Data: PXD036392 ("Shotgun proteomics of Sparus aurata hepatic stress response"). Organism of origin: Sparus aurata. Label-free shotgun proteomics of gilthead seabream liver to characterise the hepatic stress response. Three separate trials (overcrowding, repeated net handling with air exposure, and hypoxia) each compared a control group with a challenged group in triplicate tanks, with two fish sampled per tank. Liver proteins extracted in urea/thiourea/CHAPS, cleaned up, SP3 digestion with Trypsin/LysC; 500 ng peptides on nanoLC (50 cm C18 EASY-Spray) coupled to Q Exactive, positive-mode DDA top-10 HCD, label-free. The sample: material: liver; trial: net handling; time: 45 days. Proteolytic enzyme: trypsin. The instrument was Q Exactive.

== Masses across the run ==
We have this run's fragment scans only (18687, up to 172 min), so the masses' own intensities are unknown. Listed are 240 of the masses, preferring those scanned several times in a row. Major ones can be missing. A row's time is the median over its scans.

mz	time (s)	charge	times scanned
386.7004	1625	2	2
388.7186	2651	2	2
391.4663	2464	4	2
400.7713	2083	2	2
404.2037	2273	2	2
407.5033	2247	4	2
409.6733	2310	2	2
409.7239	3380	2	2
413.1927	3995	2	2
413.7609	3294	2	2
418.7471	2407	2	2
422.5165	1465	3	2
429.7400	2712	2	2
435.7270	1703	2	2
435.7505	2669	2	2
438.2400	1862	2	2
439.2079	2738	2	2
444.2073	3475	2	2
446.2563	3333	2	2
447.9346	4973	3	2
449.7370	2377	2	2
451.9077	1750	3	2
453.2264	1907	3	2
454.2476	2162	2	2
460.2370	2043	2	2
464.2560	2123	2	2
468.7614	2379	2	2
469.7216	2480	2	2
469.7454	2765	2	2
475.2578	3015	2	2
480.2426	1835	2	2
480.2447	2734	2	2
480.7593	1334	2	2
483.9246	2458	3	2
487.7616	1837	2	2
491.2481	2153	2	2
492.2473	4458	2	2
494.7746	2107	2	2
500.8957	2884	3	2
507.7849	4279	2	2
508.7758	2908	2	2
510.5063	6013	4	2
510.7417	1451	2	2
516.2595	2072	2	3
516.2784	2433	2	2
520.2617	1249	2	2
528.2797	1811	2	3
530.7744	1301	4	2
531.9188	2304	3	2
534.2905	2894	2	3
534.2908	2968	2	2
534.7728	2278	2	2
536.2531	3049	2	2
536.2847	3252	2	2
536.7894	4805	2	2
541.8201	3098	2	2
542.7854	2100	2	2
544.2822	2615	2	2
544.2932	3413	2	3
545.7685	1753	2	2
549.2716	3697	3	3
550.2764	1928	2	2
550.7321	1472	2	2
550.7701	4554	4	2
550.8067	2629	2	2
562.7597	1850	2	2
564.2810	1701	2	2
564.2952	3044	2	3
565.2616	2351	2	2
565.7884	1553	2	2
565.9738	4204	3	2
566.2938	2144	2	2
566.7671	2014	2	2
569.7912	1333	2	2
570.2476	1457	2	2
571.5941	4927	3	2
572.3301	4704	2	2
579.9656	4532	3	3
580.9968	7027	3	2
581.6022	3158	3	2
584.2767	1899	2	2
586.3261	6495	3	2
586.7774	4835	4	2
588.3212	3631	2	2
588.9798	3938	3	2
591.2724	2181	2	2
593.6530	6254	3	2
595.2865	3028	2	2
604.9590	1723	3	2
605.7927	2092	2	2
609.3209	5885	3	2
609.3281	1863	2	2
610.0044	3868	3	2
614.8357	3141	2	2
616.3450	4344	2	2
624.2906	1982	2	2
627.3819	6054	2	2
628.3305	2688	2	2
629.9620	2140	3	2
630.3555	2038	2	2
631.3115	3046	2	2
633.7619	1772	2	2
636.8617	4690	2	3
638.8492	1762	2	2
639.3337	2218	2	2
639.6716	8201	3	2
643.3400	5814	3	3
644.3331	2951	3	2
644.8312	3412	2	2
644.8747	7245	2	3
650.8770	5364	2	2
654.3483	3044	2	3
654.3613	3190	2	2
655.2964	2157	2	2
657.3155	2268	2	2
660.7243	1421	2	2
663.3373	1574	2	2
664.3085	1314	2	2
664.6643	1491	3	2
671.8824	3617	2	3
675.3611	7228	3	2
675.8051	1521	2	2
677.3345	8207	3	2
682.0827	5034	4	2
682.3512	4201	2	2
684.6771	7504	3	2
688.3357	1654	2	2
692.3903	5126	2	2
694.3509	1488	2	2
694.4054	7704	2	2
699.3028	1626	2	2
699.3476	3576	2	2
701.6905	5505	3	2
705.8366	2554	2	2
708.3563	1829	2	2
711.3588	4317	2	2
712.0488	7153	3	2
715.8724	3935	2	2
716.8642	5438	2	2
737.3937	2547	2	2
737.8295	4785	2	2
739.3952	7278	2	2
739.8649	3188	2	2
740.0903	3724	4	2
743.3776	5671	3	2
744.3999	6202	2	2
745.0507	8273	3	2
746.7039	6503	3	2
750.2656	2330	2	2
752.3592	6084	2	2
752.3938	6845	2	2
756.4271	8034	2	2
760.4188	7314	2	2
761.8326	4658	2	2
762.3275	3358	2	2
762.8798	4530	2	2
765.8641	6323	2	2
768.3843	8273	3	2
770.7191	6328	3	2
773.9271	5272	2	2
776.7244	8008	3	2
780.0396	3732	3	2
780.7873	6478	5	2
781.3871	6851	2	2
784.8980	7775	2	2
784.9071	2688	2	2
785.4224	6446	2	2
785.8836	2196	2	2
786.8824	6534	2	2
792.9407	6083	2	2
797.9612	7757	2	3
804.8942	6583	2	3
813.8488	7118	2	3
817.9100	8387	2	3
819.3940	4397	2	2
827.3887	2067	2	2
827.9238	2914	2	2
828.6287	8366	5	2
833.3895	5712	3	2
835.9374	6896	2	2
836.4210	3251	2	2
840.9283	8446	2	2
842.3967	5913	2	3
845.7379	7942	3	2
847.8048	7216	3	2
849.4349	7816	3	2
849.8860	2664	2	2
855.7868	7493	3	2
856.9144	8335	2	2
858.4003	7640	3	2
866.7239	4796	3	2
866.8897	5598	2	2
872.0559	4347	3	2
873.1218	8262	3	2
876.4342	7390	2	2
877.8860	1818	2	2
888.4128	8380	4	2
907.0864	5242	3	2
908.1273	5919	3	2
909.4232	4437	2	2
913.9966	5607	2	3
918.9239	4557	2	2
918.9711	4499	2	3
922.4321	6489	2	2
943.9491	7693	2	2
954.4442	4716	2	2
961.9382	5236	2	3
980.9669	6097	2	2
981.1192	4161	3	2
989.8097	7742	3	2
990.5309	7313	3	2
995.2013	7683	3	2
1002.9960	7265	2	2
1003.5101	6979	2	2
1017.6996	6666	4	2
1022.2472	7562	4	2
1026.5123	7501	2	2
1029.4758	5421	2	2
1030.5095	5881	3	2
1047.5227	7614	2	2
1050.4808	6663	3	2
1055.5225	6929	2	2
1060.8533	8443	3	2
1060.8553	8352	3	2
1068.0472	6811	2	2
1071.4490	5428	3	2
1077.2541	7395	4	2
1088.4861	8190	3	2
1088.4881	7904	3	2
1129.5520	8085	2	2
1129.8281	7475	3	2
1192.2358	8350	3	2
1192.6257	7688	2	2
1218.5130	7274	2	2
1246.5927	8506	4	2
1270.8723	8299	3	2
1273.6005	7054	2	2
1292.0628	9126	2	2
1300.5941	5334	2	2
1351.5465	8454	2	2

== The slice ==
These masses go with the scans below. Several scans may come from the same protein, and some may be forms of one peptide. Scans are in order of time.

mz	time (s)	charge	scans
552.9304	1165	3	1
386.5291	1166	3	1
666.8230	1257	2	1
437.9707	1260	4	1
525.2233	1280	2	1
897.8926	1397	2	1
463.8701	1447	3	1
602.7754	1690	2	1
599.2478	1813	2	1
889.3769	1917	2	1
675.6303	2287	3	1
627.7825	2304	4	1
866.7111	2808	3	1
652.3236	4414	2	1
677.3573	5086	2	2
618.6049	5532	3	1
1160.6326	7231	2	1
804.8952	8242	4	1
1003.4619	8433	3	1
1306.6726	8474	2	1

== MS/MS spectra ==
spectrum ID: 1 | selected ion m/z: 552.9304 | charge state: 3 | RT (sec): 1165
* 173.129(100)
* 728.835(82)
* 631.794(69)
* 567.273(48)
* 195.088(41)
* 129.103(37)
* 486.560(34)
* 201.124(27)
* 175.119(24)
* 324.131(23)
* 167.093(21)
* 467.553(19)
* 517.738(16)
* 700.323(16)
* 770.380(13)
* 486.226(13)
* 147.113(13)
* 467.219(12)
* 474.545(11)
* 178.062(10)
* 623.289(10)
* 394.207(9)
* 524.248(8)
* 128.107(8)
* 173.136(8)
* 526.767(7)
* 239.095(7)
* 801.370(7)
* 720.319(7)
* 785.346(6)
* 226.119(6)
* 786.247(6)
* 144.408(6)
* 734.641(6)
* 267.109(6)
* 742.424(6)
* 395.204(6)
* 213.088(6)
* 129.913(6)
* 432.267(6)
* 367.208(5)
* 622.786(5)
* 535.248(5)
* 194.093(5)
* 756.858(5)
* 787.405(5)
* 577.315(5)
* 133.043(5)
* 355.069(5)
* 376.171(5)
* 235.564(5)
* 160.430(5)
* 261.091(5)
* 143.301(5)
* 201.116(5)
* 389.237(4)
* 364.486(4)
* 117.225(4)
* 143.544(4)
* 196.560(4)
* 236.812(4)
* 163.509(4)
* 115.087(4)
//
Annotated peaks: 175.12 y1 +R, 432.27 y3 +TR, 787.41 y6 +PEE, 394.21 y6^2, 517.74 y8^2 +SC(+57.02), 567.27 y9^2 +V, 631.79 y10^2 +E, 700.32 y11^2 +H, 467.22 y11^3, 728.84 y12^2 +G, 486.23 y12^3, 201.12 b2 +TV, 395.20 b4 +GH, 524.25 b5 +E, 770.38 y6-NH3, 622.79 y10-H2O^2, 720.32 y12-NH3^2, 173.13 a2, 367.21 a4, 167.09 int GH-CO, 195.09 int GH, 267.11 int HE, 324.13 int GHE, 133.04 C(cam) immonium, 467.55 y11^3 isotope
Rank 1: TVGHEVSC(+57.02)PEETRR
How sure: high

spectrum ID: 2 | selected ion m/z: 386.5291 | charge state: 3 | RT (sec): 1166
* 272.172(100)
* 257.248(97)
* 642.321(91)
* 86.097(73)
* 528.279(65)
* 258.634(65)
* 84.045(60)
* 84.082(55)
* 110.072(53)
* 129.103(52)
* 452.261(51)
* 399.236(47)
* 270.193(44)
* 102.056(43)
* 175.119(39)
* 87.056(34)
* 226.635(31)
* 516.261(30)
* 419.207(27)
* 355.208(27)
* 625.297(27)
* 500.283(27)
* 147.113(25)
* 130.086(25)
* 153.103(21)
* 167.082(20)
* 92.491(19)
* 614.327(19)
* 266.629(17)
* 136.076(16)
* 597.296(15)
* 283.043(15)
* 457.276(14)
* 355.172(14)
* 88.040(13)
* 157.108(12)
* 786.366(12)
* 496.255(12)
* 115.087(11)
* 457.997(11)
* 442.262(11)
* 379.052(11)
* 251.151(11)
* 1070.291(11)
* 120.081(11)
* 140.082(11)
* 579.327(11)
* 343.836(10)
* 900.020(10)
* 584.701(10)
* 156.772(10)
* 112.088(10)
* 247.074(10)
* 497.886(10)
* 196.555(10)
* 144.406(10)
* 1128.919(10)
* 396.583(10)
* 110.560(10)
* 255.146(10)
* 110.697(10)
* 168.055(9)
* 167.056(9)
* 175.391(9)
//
Annotated peaks: 175.12 y1 +R, 272.17 y2 +P, 419.21 y3 +M(+15.99), 516.26 y4 +P, 258.63 y4^2, 270.19 b2 +RL, 399.24 b3 +E, 528.28 b4 +E, 642.32 b5 +N, 157.11 y1-H2O, 255.15 y2-NH3, 355.21 y3-CH4SO, 452.26 y4-CH4SO, 226.64 y4-CH4SO^2, 625.30 b5-NH3, 500.28 a4, 614.33 a5, 84.05 E-H2O immonium, 86.10 L/I immonium, 87.06 N immonium, 102.06 E immonium, 112.09 R-NH3 immonium
Rank 1: RLEENPM(+15.99)PR
How sure: high

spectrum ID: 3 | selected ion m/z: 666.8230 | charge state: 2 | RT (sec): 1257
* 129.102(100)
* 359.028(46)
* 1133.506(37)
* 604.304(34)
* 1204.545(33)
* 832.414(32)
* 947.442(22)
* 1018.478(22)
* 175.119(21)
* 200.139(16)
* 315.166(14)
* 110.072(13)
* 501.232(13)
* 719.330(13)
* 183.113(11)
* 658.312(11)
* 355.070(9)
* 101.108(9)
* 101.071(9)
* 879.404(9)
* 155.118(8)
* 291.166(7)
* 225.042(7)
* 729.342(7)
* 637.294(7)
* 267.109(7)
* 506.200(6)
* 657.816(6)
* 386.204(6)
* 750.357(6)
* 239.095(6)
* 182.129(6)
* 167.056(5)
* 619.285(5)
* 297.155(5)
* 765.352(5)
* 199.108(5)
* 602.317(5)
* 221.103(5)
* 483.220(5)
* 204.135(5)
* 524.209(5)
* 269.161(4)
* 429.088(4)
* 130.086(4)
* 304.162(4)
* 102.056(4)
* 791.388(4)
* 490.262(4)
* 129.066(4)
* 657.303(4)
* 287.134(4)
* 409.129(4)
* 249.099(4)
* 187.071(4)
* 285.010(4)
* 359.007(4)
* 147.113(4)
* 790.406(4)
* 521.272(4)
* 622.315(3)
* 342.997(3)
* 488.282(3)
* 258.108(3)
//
Annotated peaks: 175.12 y1 +R, 304.16 y2 +E, 490.26 y4 +SV, 604.30 y5 +N, 719.33 y6 +D, 832.41 y7 +L, 947.44 y8 +D, 1018.48 y9 +A, 1133.51 y10 +D, 1204.55 y11 +A, 200.14 b2 +KA, 315.17 b3 +D, 386.20 b4 +A, 501.23 b5 +D, 729.34 b7 +LD, 287.13 y2-NH3, 182.13 b2-H2O, 183.11 b2-NH3, 297.16 b3-H2O, 483.22 b5-H2O, 101.11 a1, 657.82 prec-H2O^2, 658.31 prec-NH3^2, 187.07 int AD, 258.11 int ADA, 102.06 E immonium
Rank 1: KADADLDNSVER
How sure: high

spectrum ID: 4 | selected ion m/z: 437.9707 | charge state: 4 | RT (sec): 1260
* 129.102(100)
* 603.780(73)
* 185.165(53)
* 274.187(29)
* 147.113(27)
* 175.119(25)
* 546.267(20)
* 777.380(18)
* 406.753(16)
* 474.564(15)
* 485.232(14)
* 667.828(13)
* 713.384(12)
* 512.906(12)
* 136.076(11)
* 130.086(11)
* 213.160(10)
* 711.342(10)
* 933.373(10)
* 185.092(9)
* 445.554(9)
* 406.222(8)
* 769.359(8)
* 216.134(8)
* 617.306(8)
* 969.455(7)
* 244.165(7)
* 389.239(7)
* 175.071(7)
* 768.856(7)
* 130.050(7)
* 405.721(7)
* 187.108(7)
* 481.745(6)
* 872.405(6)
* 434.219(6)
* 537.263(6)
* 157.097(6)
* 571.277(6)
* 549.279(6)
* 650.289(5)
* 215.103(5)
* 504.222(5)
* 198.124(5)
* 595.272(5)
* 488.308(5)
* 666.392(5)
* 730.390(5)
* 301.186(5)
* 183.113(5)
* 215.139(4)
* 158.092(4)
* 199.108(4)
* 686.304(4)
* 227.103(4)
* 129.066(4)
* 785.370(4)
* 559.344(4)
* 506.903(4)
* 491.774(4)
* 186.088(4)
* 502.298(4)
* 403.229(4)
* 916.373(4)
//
Annotated peaks: 175.12 y1 +R, 274.19 y2 +V, 403.23 y3 +E, 502.30 y4 +V, 481.75 y8^2, 546.27 y9^2 +E, 603.78 y10^2 +D, 667.83 y11^2 +K, 445.55 y11^3, 711.34 y12^2 +S, 474.56 y12^3, 768.86 y13^2 +D, 512.91 y13^3, 213.16 b2 +LV, 158.09 y1-NH3, 537.26 y9-H2O^2, 595.27 y10-NH3^2, 185.17 a2, 187.11 int VD-CO, 198.12 int SK-H2O, 215.10 int VD, 216.13 int SK, 769.36 y13^2 isotope
Rank 1: LVDSKDEC(+57.02)SGRVEVR
How sure: high

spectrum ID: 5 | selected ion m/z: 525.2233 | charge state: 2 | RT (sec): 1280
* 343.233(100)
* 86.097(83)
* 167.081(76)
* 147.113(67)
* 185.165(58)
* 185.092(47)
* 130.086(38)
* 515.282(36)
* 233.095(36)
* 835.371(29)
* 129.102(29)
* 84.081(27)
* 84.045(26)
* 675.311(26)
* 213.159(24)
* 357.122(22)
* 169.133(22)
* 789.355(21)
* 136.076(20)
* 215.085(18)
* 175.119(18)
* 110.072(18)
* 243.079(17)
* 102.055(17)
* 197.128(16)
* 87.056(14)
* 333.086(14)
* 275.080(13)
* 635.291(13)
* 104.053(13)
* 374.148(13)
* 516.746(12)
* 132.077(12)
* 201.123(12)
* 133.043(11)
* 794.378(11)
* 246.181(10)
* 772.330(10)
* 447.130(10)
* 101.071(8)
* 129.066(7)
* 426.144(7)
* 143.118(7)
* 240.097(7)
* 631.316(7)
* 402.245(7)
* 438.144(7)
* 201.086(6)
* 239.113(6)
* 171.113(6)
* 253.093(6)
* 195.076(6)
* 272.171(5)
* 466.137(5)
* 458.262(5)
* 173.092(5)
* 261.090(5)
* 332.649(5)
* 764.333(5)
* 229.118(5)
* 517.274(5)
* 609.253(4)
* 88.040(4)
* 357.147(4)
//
Annotated peaks: 147.11 y1 +K, 246.18 y2 +V, 343.23 y3 +P, 458.26 y4 +D, 515.28 y5 +G, 675.31 y6 +C(+57.02), 789.36 y7 +N, 261.09 b2 +EM, 129.10 y1-H2O, 130.09 y1-NH3, 772.33 y7-NH3, 243.08 b2-H2O, 357.12 b3-H2O, 102.06 a1, 233.10 a2, 333.09 int C(+57.02)GD, 447.13 int NC(+57.02)GD, 84.05 E-H2O immonium, 84.08 K-NH3 immonium, 87.06 N immonium, 88.04 D immonium, 104.05 M immonium, 133.04 C(cam) immonium
Rank 1: EMNC(+57.02)GDPVK
How sure: high

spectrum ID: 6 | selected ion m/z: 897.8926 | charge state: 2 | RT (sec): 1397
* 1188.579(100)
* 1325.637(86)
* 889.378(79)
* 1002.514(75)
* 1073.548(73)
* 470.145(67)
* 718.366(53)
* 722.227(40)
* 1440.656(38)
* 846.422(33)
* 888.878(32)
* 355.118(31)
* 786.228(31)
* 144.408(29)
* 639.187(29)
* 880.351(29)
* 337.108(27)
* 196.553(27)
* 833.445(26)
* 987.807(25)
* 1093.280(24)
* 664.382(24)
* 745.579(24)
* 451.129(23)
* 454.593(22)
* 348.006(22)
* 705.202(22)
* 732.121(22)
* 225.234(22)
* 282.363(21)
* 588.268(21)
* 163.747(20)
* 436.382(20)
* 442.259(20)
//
Annotated peaks: 718.37 y6, 846.42 y7 +Q, 1002.51 y9 +GV, 1073.55 y10 +A, 1188.58 y11 +D, 1325.64 y12 +H, 1440.66 y13 +D, 355.12 b3 +C(+57.02)GH, 470.15 b4 +D, 722.23 b6 +HD, 337.11 b3-H2O, 888.88 prec-H2O^2, 889.38 prec-NH3^2
Rank 1: C(+57.02)GHDHDAGVQC(+57.02)AAQIR
How sure: fairly high

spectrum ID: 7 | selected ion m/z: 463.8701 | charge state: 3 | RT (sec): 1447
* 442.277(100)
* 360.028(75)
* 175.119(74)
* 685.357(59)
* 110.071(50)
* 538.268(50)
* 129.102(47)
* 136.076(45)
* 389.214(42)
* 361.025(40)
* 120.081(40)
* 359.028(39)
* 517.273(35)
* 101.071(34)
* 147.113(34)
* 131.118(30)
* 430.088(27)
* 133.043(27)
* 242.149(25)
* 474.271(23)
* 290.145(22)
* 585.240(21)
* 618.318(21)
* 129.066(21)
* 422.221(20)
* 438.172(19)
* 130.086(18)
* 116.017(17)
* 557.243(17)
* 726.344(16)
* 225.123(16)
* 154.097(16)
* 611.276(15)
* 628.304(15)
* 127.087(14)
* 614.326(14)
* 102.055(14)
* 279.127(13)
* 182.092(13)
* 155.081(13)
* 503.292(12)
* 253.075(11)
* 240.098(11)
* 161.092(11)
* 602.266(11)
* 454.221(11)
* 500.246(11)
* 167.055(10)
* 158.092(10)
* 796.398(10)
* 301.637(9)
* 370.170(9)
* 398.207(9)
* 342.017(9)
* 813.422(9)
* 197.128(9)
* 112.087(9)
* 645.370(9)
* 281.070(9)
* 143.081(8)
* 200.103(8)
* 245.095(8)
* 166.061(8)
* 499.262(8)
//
Annotated peaks: 175.12 y1 +R, 290.15 y2 +D, 389.21 y3 +V, 517.27 y4 +Q, 438.17 b4, 585.24 b5 +F, 158.09 y1-NH3, 499.26 y4-H2O, 500.25 y4-NH3, 628.30 y5-NH3, 557.24 a5, 101.07 Q immonium, 110.07 H immonium, 112.09 R-NH3 immonium, 120.08 F immonium, 133.04 C(cam) immonium
Rank 1: DQHGFC(+57.02)QQVDR
How sure: high

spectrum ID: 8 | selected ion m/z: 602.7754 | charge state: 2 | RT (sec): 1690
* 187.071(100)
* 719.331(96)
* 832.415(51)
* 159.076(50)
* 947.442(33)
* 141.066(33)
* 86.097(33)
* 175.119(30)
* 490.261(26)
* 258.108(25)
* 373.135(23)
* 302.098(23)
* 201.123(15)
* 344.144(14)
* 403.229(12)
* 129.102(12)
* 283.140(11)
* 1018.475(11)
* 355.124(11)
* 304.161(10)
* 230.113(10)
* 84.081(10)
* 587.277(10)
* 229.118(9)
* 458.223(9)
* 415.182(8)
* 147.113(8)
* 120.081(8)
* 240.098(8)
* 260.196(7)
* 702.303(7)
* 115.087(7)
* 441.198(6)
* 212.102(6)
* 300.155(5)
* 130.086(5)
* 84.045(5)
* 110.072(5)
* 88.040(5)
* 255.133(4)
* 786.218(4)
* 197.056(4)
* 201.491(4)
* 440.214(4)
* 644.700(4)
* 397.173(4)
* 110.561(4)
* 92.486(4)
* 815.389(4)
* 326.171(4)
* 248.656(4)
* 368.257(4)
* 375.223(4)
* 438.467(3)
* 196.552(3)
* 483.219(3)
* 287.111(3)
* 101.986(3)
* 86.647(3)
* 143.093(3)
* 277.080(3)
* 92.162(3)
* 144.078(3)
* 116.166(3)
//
Compared with scan 3, this peptide measures about 128.10 Da lighter. Shared peaks include scan 3's y1, y2, y4, y6, y7, y8 and y9. Moved by the same mass: that scan's b3 to 187.07 (b2 here), b4 to 258.11 (b3 here), b5 to 373.14 (b4 here).
Annotated peaks: 175.12 y1 +R, 304.16 y2 +E, 403.23 y3 +V, 490.26 y4 +S, 719.33 y6 +DN, 832.42 y7 +L, 947.44 y8 +D, 1018.48 y9 +A, 187.07 b2 +AD, 258.11 b3 +A, 373.14 b4 +D, 587.28 y5-NH3, 702.30 y6-NH3, 815.39 y7-NH3, 240.10 b3-H2O, 355.12 b4-H2O, 159.08 a2, 230.11 a3, 201.12 int DL-CO, 229.12 int DL, 300.16 int ADL, 302.10 int DAD, 344.14 int DLD, 415.18 int DADL, 84.05 E-H2O immonium, 86.10 L/I immonium, 88.04 D immonium
Rank 1: ADADLDNSVER
How sure: high

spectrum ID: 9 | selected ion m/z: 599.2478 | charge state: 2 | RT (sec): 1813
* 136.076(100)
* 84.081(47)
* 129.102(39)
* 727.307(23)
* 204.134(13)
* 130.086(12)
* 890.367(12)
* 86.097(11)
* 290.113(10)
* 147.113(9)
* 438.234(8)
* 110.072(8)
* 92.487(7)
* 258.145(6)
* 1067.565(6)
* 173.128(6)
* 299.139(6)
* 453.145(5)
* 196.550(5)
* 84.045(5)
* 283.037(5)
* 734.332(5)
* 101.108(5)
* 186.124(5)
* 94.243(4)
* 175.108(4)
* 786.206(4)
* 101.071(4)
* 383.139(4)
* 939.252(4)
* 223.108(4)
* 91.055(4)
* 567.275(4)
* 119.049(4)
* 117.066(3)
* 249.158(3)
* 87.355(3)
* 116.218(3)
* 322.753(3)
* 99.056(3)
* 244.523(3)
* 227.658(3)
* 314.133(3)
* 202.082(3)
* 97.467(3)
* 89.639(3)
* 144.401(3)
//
Annotated peaks: 147.11 y1 +K, 438.23 y3 +YQ, 567.28 y4 +E, 727.31 y5 +C(+57.02), 890.37 y6 +Y, 129.10 y1-H2O, 130.09 y1-NH3, 258.15 y2-NH3, 290.11 b3-H2O, 117.07 a2, 453.15 int YC(+57.02)E, 84.05 E-H2O immonium, 84.08 K-NH3 immonium, 101.07 Q immonium, 101.11 K immonium, 136.08 Y immonium
Rank 1: GSYYC(+57.02)EYQK
How sure: high

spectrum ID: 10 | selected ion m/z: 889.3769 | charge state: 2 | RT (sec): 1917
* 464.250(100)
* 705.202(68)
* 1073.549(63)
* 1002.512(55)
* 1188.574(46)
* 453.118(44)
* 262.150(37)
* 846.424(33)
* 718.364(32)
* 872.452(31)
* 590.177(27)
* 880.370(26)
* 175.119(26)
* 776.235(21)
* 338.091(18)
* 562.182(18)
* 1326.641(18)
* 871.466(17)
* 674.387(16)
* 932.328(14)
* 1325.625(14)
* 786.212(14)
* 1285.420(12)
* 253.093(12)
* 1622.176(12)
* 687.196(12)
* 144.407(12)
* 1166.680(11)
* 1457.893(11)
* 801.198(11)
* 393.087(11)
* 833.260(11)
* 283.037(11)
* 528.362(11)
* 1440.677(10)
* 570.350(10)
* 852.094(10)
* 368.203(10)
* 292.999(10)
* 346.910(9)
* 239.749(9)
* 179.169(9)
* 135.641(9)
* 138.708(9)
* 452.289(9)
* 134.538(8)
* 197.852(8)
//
Relative to scan 6, the neutral mass is about 17.03 Da lighter. Recurring here: that scan's y6, y7, y9, y10, y11 and y12. Shifted by that mass: that scan's b3 to 338.09, b4 to 453.12, b6 to 705.20.
Annotated peaks: 175.12 y1 +R, 718.36 y6, 846.42 y7 +Q, 1002.51 y9 +GV, 1073.55 y10 +A, 1188.57 y11 +D, 1325.63 y12 +H, 338.09 b3 +C(+39.99)GH, 453.12 b4 +D, 590.18 b5 +H, 705.20 b6 +D, 776.24 b7 +A, 833.26 b8 +G, 932.33 b9 +V, 687.20 b6-H2O, 562.18 a5, 880.37 prec-H2O^2, 253.09 int HD
Rank 1: C(+39.99)GHDHDAGVQC(+57.02)AAQIR
How sure: medium

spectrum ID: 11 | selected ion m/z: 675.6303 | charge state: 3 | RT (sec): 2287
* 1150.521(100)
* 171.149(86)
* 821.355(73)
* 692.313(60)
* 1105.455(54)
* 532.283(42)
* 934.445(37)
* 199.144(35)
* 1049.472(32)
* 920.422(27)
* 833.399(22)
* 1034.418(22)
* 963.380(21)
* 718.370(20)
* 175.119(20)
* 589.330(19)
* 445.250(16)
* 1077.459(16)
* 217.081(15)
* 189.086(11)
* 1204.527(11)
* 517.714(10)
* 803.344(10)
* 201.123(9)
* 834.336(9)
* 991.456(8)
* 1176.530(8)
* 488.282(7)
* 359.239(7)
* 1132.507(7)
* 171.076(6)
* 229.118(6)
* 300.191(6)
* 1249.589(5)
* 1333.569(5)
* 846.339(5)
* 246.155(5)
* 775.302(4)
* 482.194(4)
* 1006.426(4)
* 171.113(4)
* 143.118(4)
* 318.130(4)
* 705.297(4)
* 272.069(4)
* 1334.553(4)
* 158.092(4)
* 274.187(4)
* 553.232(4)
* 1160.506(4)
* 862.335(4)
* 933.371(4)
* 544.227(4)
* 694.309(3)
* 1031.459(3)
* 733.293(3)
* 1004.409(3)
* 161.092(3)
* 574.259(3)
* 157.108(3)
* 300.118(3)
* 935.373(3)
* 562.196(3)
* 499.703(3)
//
Annotated peaks: 175.12 y1 +R, 274.19 y2 +V, 445.25 y4 +GN, 532.28 y5 +S, 692.31 y6 +C(+57.02), 821.36 y7 +E, 920.42 y8 +V, 991.46 y9 +A, 189.09 b2 +TS, 574.26 b5 +NDR, 705.30 b6 +M, 834.34 b7 +E, 963.38 b8 +E, 482.19 b8^2, 1034.42 b9 +A, 517.71 b9^2, 1105.46 b10 +A, 553.23 b10^2, 1204.53 b11 +V, 1333.57 b12 +E, 157.11 y1-H2O, 158.09 y1-NH3, 803.34 y7-H2O, 171.08 b2-H2O, 544.23 b10-H2O^2, 161.09 a2, 1006.43 a9, 1077.46 a10, 1176.53 a11, 143.12 int AV-CO, 171.11 int AV, 201.12 int VE-CO, 229.12 int VE
Rank 1: TSNDRMEEAAVEC(+57.02)SGNVR
How sure: high
Probably mixed in: VVTDTDETELAR (2+), giving 199.14 b2, 246.16 y2, 300.19 b3, 359.24 y3, 488.28 y4, 589.33 y5, 718.37 y6, 833.40 y7, 934.45 y8, 1049.47 y9, 1150.52 y10, 1249.59 y11

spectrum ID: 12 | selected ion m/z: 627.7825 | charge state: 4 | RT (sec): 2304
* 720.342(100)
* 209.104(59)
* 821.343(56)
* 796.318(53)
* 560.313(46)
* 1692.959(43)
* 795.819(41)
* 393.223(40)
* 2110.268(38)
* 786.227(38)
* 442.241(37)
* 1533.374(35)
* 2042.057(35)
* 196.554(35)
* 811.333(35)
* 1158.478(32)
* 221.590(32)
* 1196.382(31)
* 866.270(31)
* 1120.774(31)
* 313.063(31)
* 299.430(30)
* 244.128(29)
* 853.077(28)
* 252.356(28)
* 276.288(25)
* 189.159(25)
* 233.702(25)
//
Annotated peaks: 560.31 y5, 720.34 y6 +C(+57.02), 209.10 b2 +HA, 393.22 b4 +AL, 795.82 b16^2, 796.32 b16^2 isotope
Rank 1: HAALGENNC(+57.02)GHGEDAGVVC(+57.02)SANIR
How sure: low

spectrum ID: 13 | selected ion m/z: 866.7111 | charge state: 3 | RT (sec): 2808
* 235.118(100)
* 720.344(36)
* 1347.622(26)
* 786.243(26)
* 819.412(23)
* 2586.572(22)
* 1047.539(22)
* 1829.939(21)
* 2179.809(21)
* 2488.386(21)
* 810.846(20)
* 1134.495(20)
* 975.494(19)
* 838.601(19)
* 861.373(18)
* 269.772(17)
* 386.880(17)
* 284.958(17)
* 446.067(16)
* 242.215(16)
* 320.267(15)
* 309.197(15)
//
Annotated peaks: 720.34 y6, 819.41 y7 +V, 975.49 y9 +GV, 1347.62 y13, 235.12 b2 +HP
Rank 1: HPTFGENNC(+57.02)GHGEDAGVVC(+57.02)SANIR
How sure: low

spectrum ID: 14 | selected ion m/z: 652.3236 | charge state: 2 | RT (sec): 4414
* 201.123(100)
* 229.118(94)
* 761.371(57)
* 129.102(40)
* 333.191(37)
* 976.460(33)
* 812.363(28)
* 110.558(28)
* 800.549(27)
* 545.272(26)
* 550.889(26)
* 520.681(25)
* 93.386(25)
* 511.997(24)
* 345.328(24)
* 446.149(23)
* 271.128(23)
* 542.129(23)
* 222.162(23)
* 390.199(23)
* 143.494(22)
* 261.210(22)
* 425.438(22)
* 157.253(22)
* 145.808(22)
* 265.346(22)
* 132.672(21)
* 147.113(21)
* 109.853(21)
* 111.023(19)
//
Annotated peaks: 147.11 y1 +K, 333.19 y2 +W, 761.37 y6, 976.46 y8 +SQ, 229.12 b2 +VE, 129.10 y1-H2O, 201.12 a2
Rank 1: VEVSQGGQWWK
How sure: high

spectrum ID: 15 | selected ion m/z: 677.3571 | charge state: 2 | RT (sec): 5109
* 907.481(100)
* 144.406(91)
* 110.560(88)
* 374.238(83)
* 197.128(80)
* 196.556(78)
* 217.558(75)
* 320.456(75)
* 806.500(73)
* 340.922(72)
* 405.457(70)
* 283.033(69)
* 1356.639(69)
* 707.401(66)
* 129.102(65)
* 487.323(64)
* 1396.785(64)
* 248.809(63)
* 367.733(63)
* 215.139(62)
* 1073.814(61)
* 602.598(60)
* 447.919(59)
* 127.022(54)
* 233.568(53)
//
Annotated peaks: 374.24 y4, 487.32 y5 +I, 707.40 y7 +YG, 907.48 y9 +AE, 215.14 b2 +IT, 129.10 y1-H2O, 197.13 b2-H2O
Rank 1: ITTMAEYGIGIGK
How sure: fairly high

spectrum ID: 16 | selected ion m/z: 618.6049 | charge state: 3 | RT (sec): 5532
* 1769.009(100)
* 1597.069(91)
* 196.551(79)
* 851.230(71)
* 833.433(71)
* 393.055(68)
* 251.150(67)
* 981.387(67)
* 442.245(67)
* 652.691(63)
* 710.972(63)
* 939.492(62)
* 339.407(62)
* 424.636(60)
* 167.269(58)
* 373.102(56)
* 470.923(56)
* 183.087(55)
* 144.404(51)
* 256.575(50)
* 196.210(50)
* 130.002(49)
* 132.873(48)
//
Annotated peaks: 981.39 y8, 251.15 b2 +HI
Rank 1: HIPGSSFFDIDEC(+57.02)SDK
How sure: low

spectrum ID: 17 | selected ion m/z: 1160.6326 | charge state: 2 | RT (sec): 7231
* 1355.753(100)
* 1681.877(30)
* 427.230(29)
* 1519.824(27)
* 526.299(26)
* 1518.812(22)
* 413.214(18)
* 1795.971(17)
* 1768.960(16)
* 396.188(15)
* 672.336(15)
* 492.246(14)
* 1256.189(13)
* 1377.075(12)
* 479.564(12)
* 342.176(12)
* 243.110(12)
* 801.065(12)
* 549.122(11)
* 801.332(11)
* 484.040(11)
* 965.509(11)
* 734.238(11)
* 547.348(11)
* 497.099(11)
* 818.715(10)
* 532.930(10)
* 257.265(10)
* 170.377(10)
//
Annotated peaks: 547.35 y5, 1355.75 y13, 1518.81 y14 +Y, 1681.88 y15 +Y, 427.23 b4, 526.30 b5 +V, 965.51 b8 +IYY, 243.11 int NQ, 342.18 int NQV, 413.21 int ANQV, 1519.82 y14 isotope
Rank 1: LANQVIYYPQGNVAELSITVK
How sure: fairly high

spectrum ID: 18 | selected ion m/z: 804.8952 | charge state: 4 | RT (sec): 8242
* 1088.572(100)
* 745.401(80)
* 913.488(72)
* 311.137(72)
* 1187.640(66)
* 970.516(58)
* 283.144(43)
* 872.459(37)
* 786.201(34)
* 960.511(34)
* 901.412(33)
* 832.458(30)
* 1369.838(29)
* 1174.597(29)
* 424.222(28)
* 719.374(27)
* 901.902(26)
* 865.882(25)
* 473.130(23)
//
Annotated peaks: 745.40 y6, 913.49 y8 +PA, 970.52 y9 +G, 1174.60 y11 +GF, 865.88 b15^2, 901.41 b16^2 +A
Rank 1: LTGDREWDHTVGFDTALQGFGPAPLC(+57.02)SLR
How sure: low

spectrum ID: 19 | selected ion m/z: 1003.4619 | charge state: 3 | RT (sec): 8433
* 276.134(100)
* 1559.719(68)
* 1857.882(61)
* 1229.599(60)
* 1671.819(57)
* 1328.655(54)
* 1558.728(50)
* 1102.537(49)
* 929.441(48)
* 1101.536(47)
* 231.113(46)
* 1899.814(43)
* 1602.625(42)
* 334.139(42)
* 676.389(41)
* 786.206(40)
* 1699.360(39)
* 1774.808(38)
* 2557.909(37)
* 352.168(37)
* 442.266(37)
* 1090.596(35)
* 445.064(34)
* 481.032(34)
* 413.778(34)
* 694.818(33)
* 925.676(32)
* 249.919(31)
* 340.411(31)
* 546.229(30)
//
Annotated peaks: 676.39 y6, 1101.54 y10, 1229.60 y11 +Q, 1328.66 y12 +V, 1558.73 y14 +DD, 1671.82 y15 +L, 1857.88 y16 +W, 929.44 y16^2, 276.13 b3 +GAF, 334.14 int FGE, 352.17 int FFG, 1102.54 y10 isotope, 1559.72 y14 isotope
Rank 1: GAFFGEGNEEIWLDDVQC(+57.02)AGHESSLLK
How sure: fairly high

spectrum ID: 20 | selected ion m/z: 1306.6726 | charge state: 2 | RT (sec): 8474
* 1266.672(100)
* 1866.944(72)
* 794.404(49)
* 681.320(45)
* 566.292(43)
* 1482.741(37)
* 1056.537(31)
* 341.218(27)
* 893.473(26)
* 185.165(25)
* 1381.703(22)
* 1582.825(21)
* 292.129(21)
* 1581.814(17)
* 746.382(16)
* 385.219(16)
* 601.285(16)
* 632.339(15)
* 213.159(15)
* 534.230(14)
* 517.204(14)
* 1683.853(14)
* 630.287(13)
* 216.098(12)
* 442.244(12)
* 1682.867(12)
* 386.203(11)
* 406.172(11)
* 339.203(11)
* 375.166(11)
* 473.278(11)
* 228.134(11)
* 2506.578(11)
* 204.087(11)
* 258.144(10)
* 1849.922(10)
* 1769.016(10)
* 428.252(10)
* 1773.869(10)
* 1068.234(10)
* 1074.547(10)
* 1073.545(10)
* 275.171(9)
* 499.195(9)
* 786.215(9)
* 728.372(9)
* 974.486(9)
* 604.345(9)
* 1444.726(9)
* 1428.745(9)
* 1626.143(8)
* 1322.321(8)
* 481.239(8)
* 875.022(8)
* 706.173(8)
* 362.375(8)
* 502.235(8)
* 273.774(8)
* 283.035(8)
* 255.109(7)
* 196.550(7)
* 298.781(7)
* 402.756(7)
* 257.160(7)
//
Annotated peaks: 275.17 y2 +QK, 566.29 y4 +YQ, 681.32 y5 +D, 794.40 y6 +L, 893.47 y7 +V, 1056.54 y8 +Y, 1266.67 y10 +PL, 1381.70 y11 +D, 1482.74 y12 +T, 1581.81 y13 +V, 1682.87 y14 +T, 1866.94 y16 +PS, 213.16 b2 +LV, 341.22 b3 +Q, 428.25 b4 +S, 632.34 b6 +GF, 746.38 b7 +N, 257.16 y2-H2O, 258.14 y2-NH3, 385.22 y3-H2O, 386.20 y3-NH3, 1849.92 y16-NH3, 728.37 b7-H2O, 185.17 a2, 604.35 a6, 216.10 int QS, 228.13 int VQ, 292.13 int YQ, 406.17 int SGFN, 473.28 int PLYV, 601.29 int PSTVTD, 1582.83 y13 isotope
Rank 1: LVQSGFNPSTVTDPLYVLDYQQK
How sure: fairly high

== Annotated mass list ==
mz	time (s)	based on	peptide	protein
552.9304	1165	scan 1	TVGHEVSC(+57.02)PEETRR	PMM2
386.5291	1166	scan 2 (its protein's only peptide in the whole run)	RLEENPM(+15.99)PR	pm20d1.2 (rests on one peptide)
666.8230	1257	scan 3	KADADLDNSVER	Soluble scavenger receptor cysteine-rich domain-containing protein SSC5D (A0A671VY82)
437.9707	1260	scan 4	LVDSKDEC(+57.02)SGRVEVR	Soluble scavenger receptor cysteine-rich domain-containing protein SSC5D (A0A671VY82) (or a close relative)
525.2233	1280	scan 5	EMNC(+57.02)GDPVK	Soluble scavenger receptor cysteine-rich domain-containing protein SSC5D (A0A671VY82)
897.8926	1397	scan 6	C(+57.02)GHDHDAGVQC(+57.02)AAQIR	Soluble scavenger receptor cysteine-rich domain-containing protein SSC5D (A0A671VY82)
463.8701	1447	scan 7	DQHGFC(+57.02)QQVDR	SLC27A6
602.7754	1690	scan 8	ADADLDNSVER	Soluble scavenger receptor cysteine-rich domain-containing protein SSC5D (A0A671VY82)
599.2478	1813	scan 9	GSYYC(+57.02)EYQK	Soluble scavenger receptor cysteine-rich domain-containing protein SSC5D (A0A671VY82)
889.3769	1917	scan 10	C(+39.99)GHDHDAGVQC(+57.02)AAQIR (uncertain)	Soluble scavenger receptor cysteine-rich domain-containing protein SSC5D (A0A671VY82), if the peptide is right
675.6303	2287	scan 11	TSNDRMEEAAVEC(+57.02)SGNVR	Soluble scavenger receptor cysteine-rich domain-containing protein SSC5D (A0A671VY82)
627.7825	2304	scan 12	HAALGENNC(+57.02)GHGEDAGVVC(+57.02)SANIR (uncertain)	Soluble scavenger receptor cysteine-rich domain-containing protein SSC5D (A0A671VY82), if the peptide is right
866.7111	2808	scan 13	HPTFGENNC(+57.02)GHGEDAGVVC(+57.02)SANIR (uncertain)	a variant or close relative of Soluble scavenger receptor cysteine-rich domain-containing protein SSC5D (A0A671VY82), if the peptide is right
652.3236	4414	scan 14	VEVSQGGQWWK	a variant or close relative of Soluble scavenger receptor cysteine-rich domain-containing protein SSC5D (A0A671VY82)
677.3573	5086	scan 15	ITTMAEYGIGIGK	Soluble scavenger receptor cysteine-rich domain-containing protein SSC5D (A0A671VY82)
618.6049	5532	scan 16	HIPGSSFFDIDEC(+57.02)SDK (uncertain)	TST, if the peptide is right
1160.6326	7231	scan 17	LANQVIYYPQGNVAELSITVK	Soluble scavenger receptor cysteine-rich domain-containing protein SSC5D (A0A671VY82)
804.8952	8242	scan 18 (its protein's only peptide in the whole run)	LTGDREWDHTVGFDTALQGFGPAPLC(+57.02)SLR (uncertain)	ARMT1, if the peptide is right (rests on one peptide)
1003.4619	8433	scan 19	GAFFGEGNEEIWLDDVQC(+57.02)AGHESSLLK	a variant or close relative of Soluble scavenger receptor cysteine-rich domain-containing protein SSC5D (A0A671VY82)
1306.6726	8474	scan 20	LVQSGFNPSTVTDPLYVLDYQQK	SLC27A6

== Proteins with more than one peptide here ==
- Scans 3, 4, 5, 6, 8, 9, 11, 14, 15, 17 and 19: 11 peptides of Soluble scavenger receptor cysteine-rich domain-containing protein SSC5D (LOC115573554, A0A671VY82) or of its close relatives. Scans 10, 12 and 13 may belong here too.
- Scans 7 and 20: 2 peptides of long-chain-fatty-acid--CoA ligase (SLC27A6, A0A671W172). These scans cover residues 424-434 and 593-615 of its 635 residues.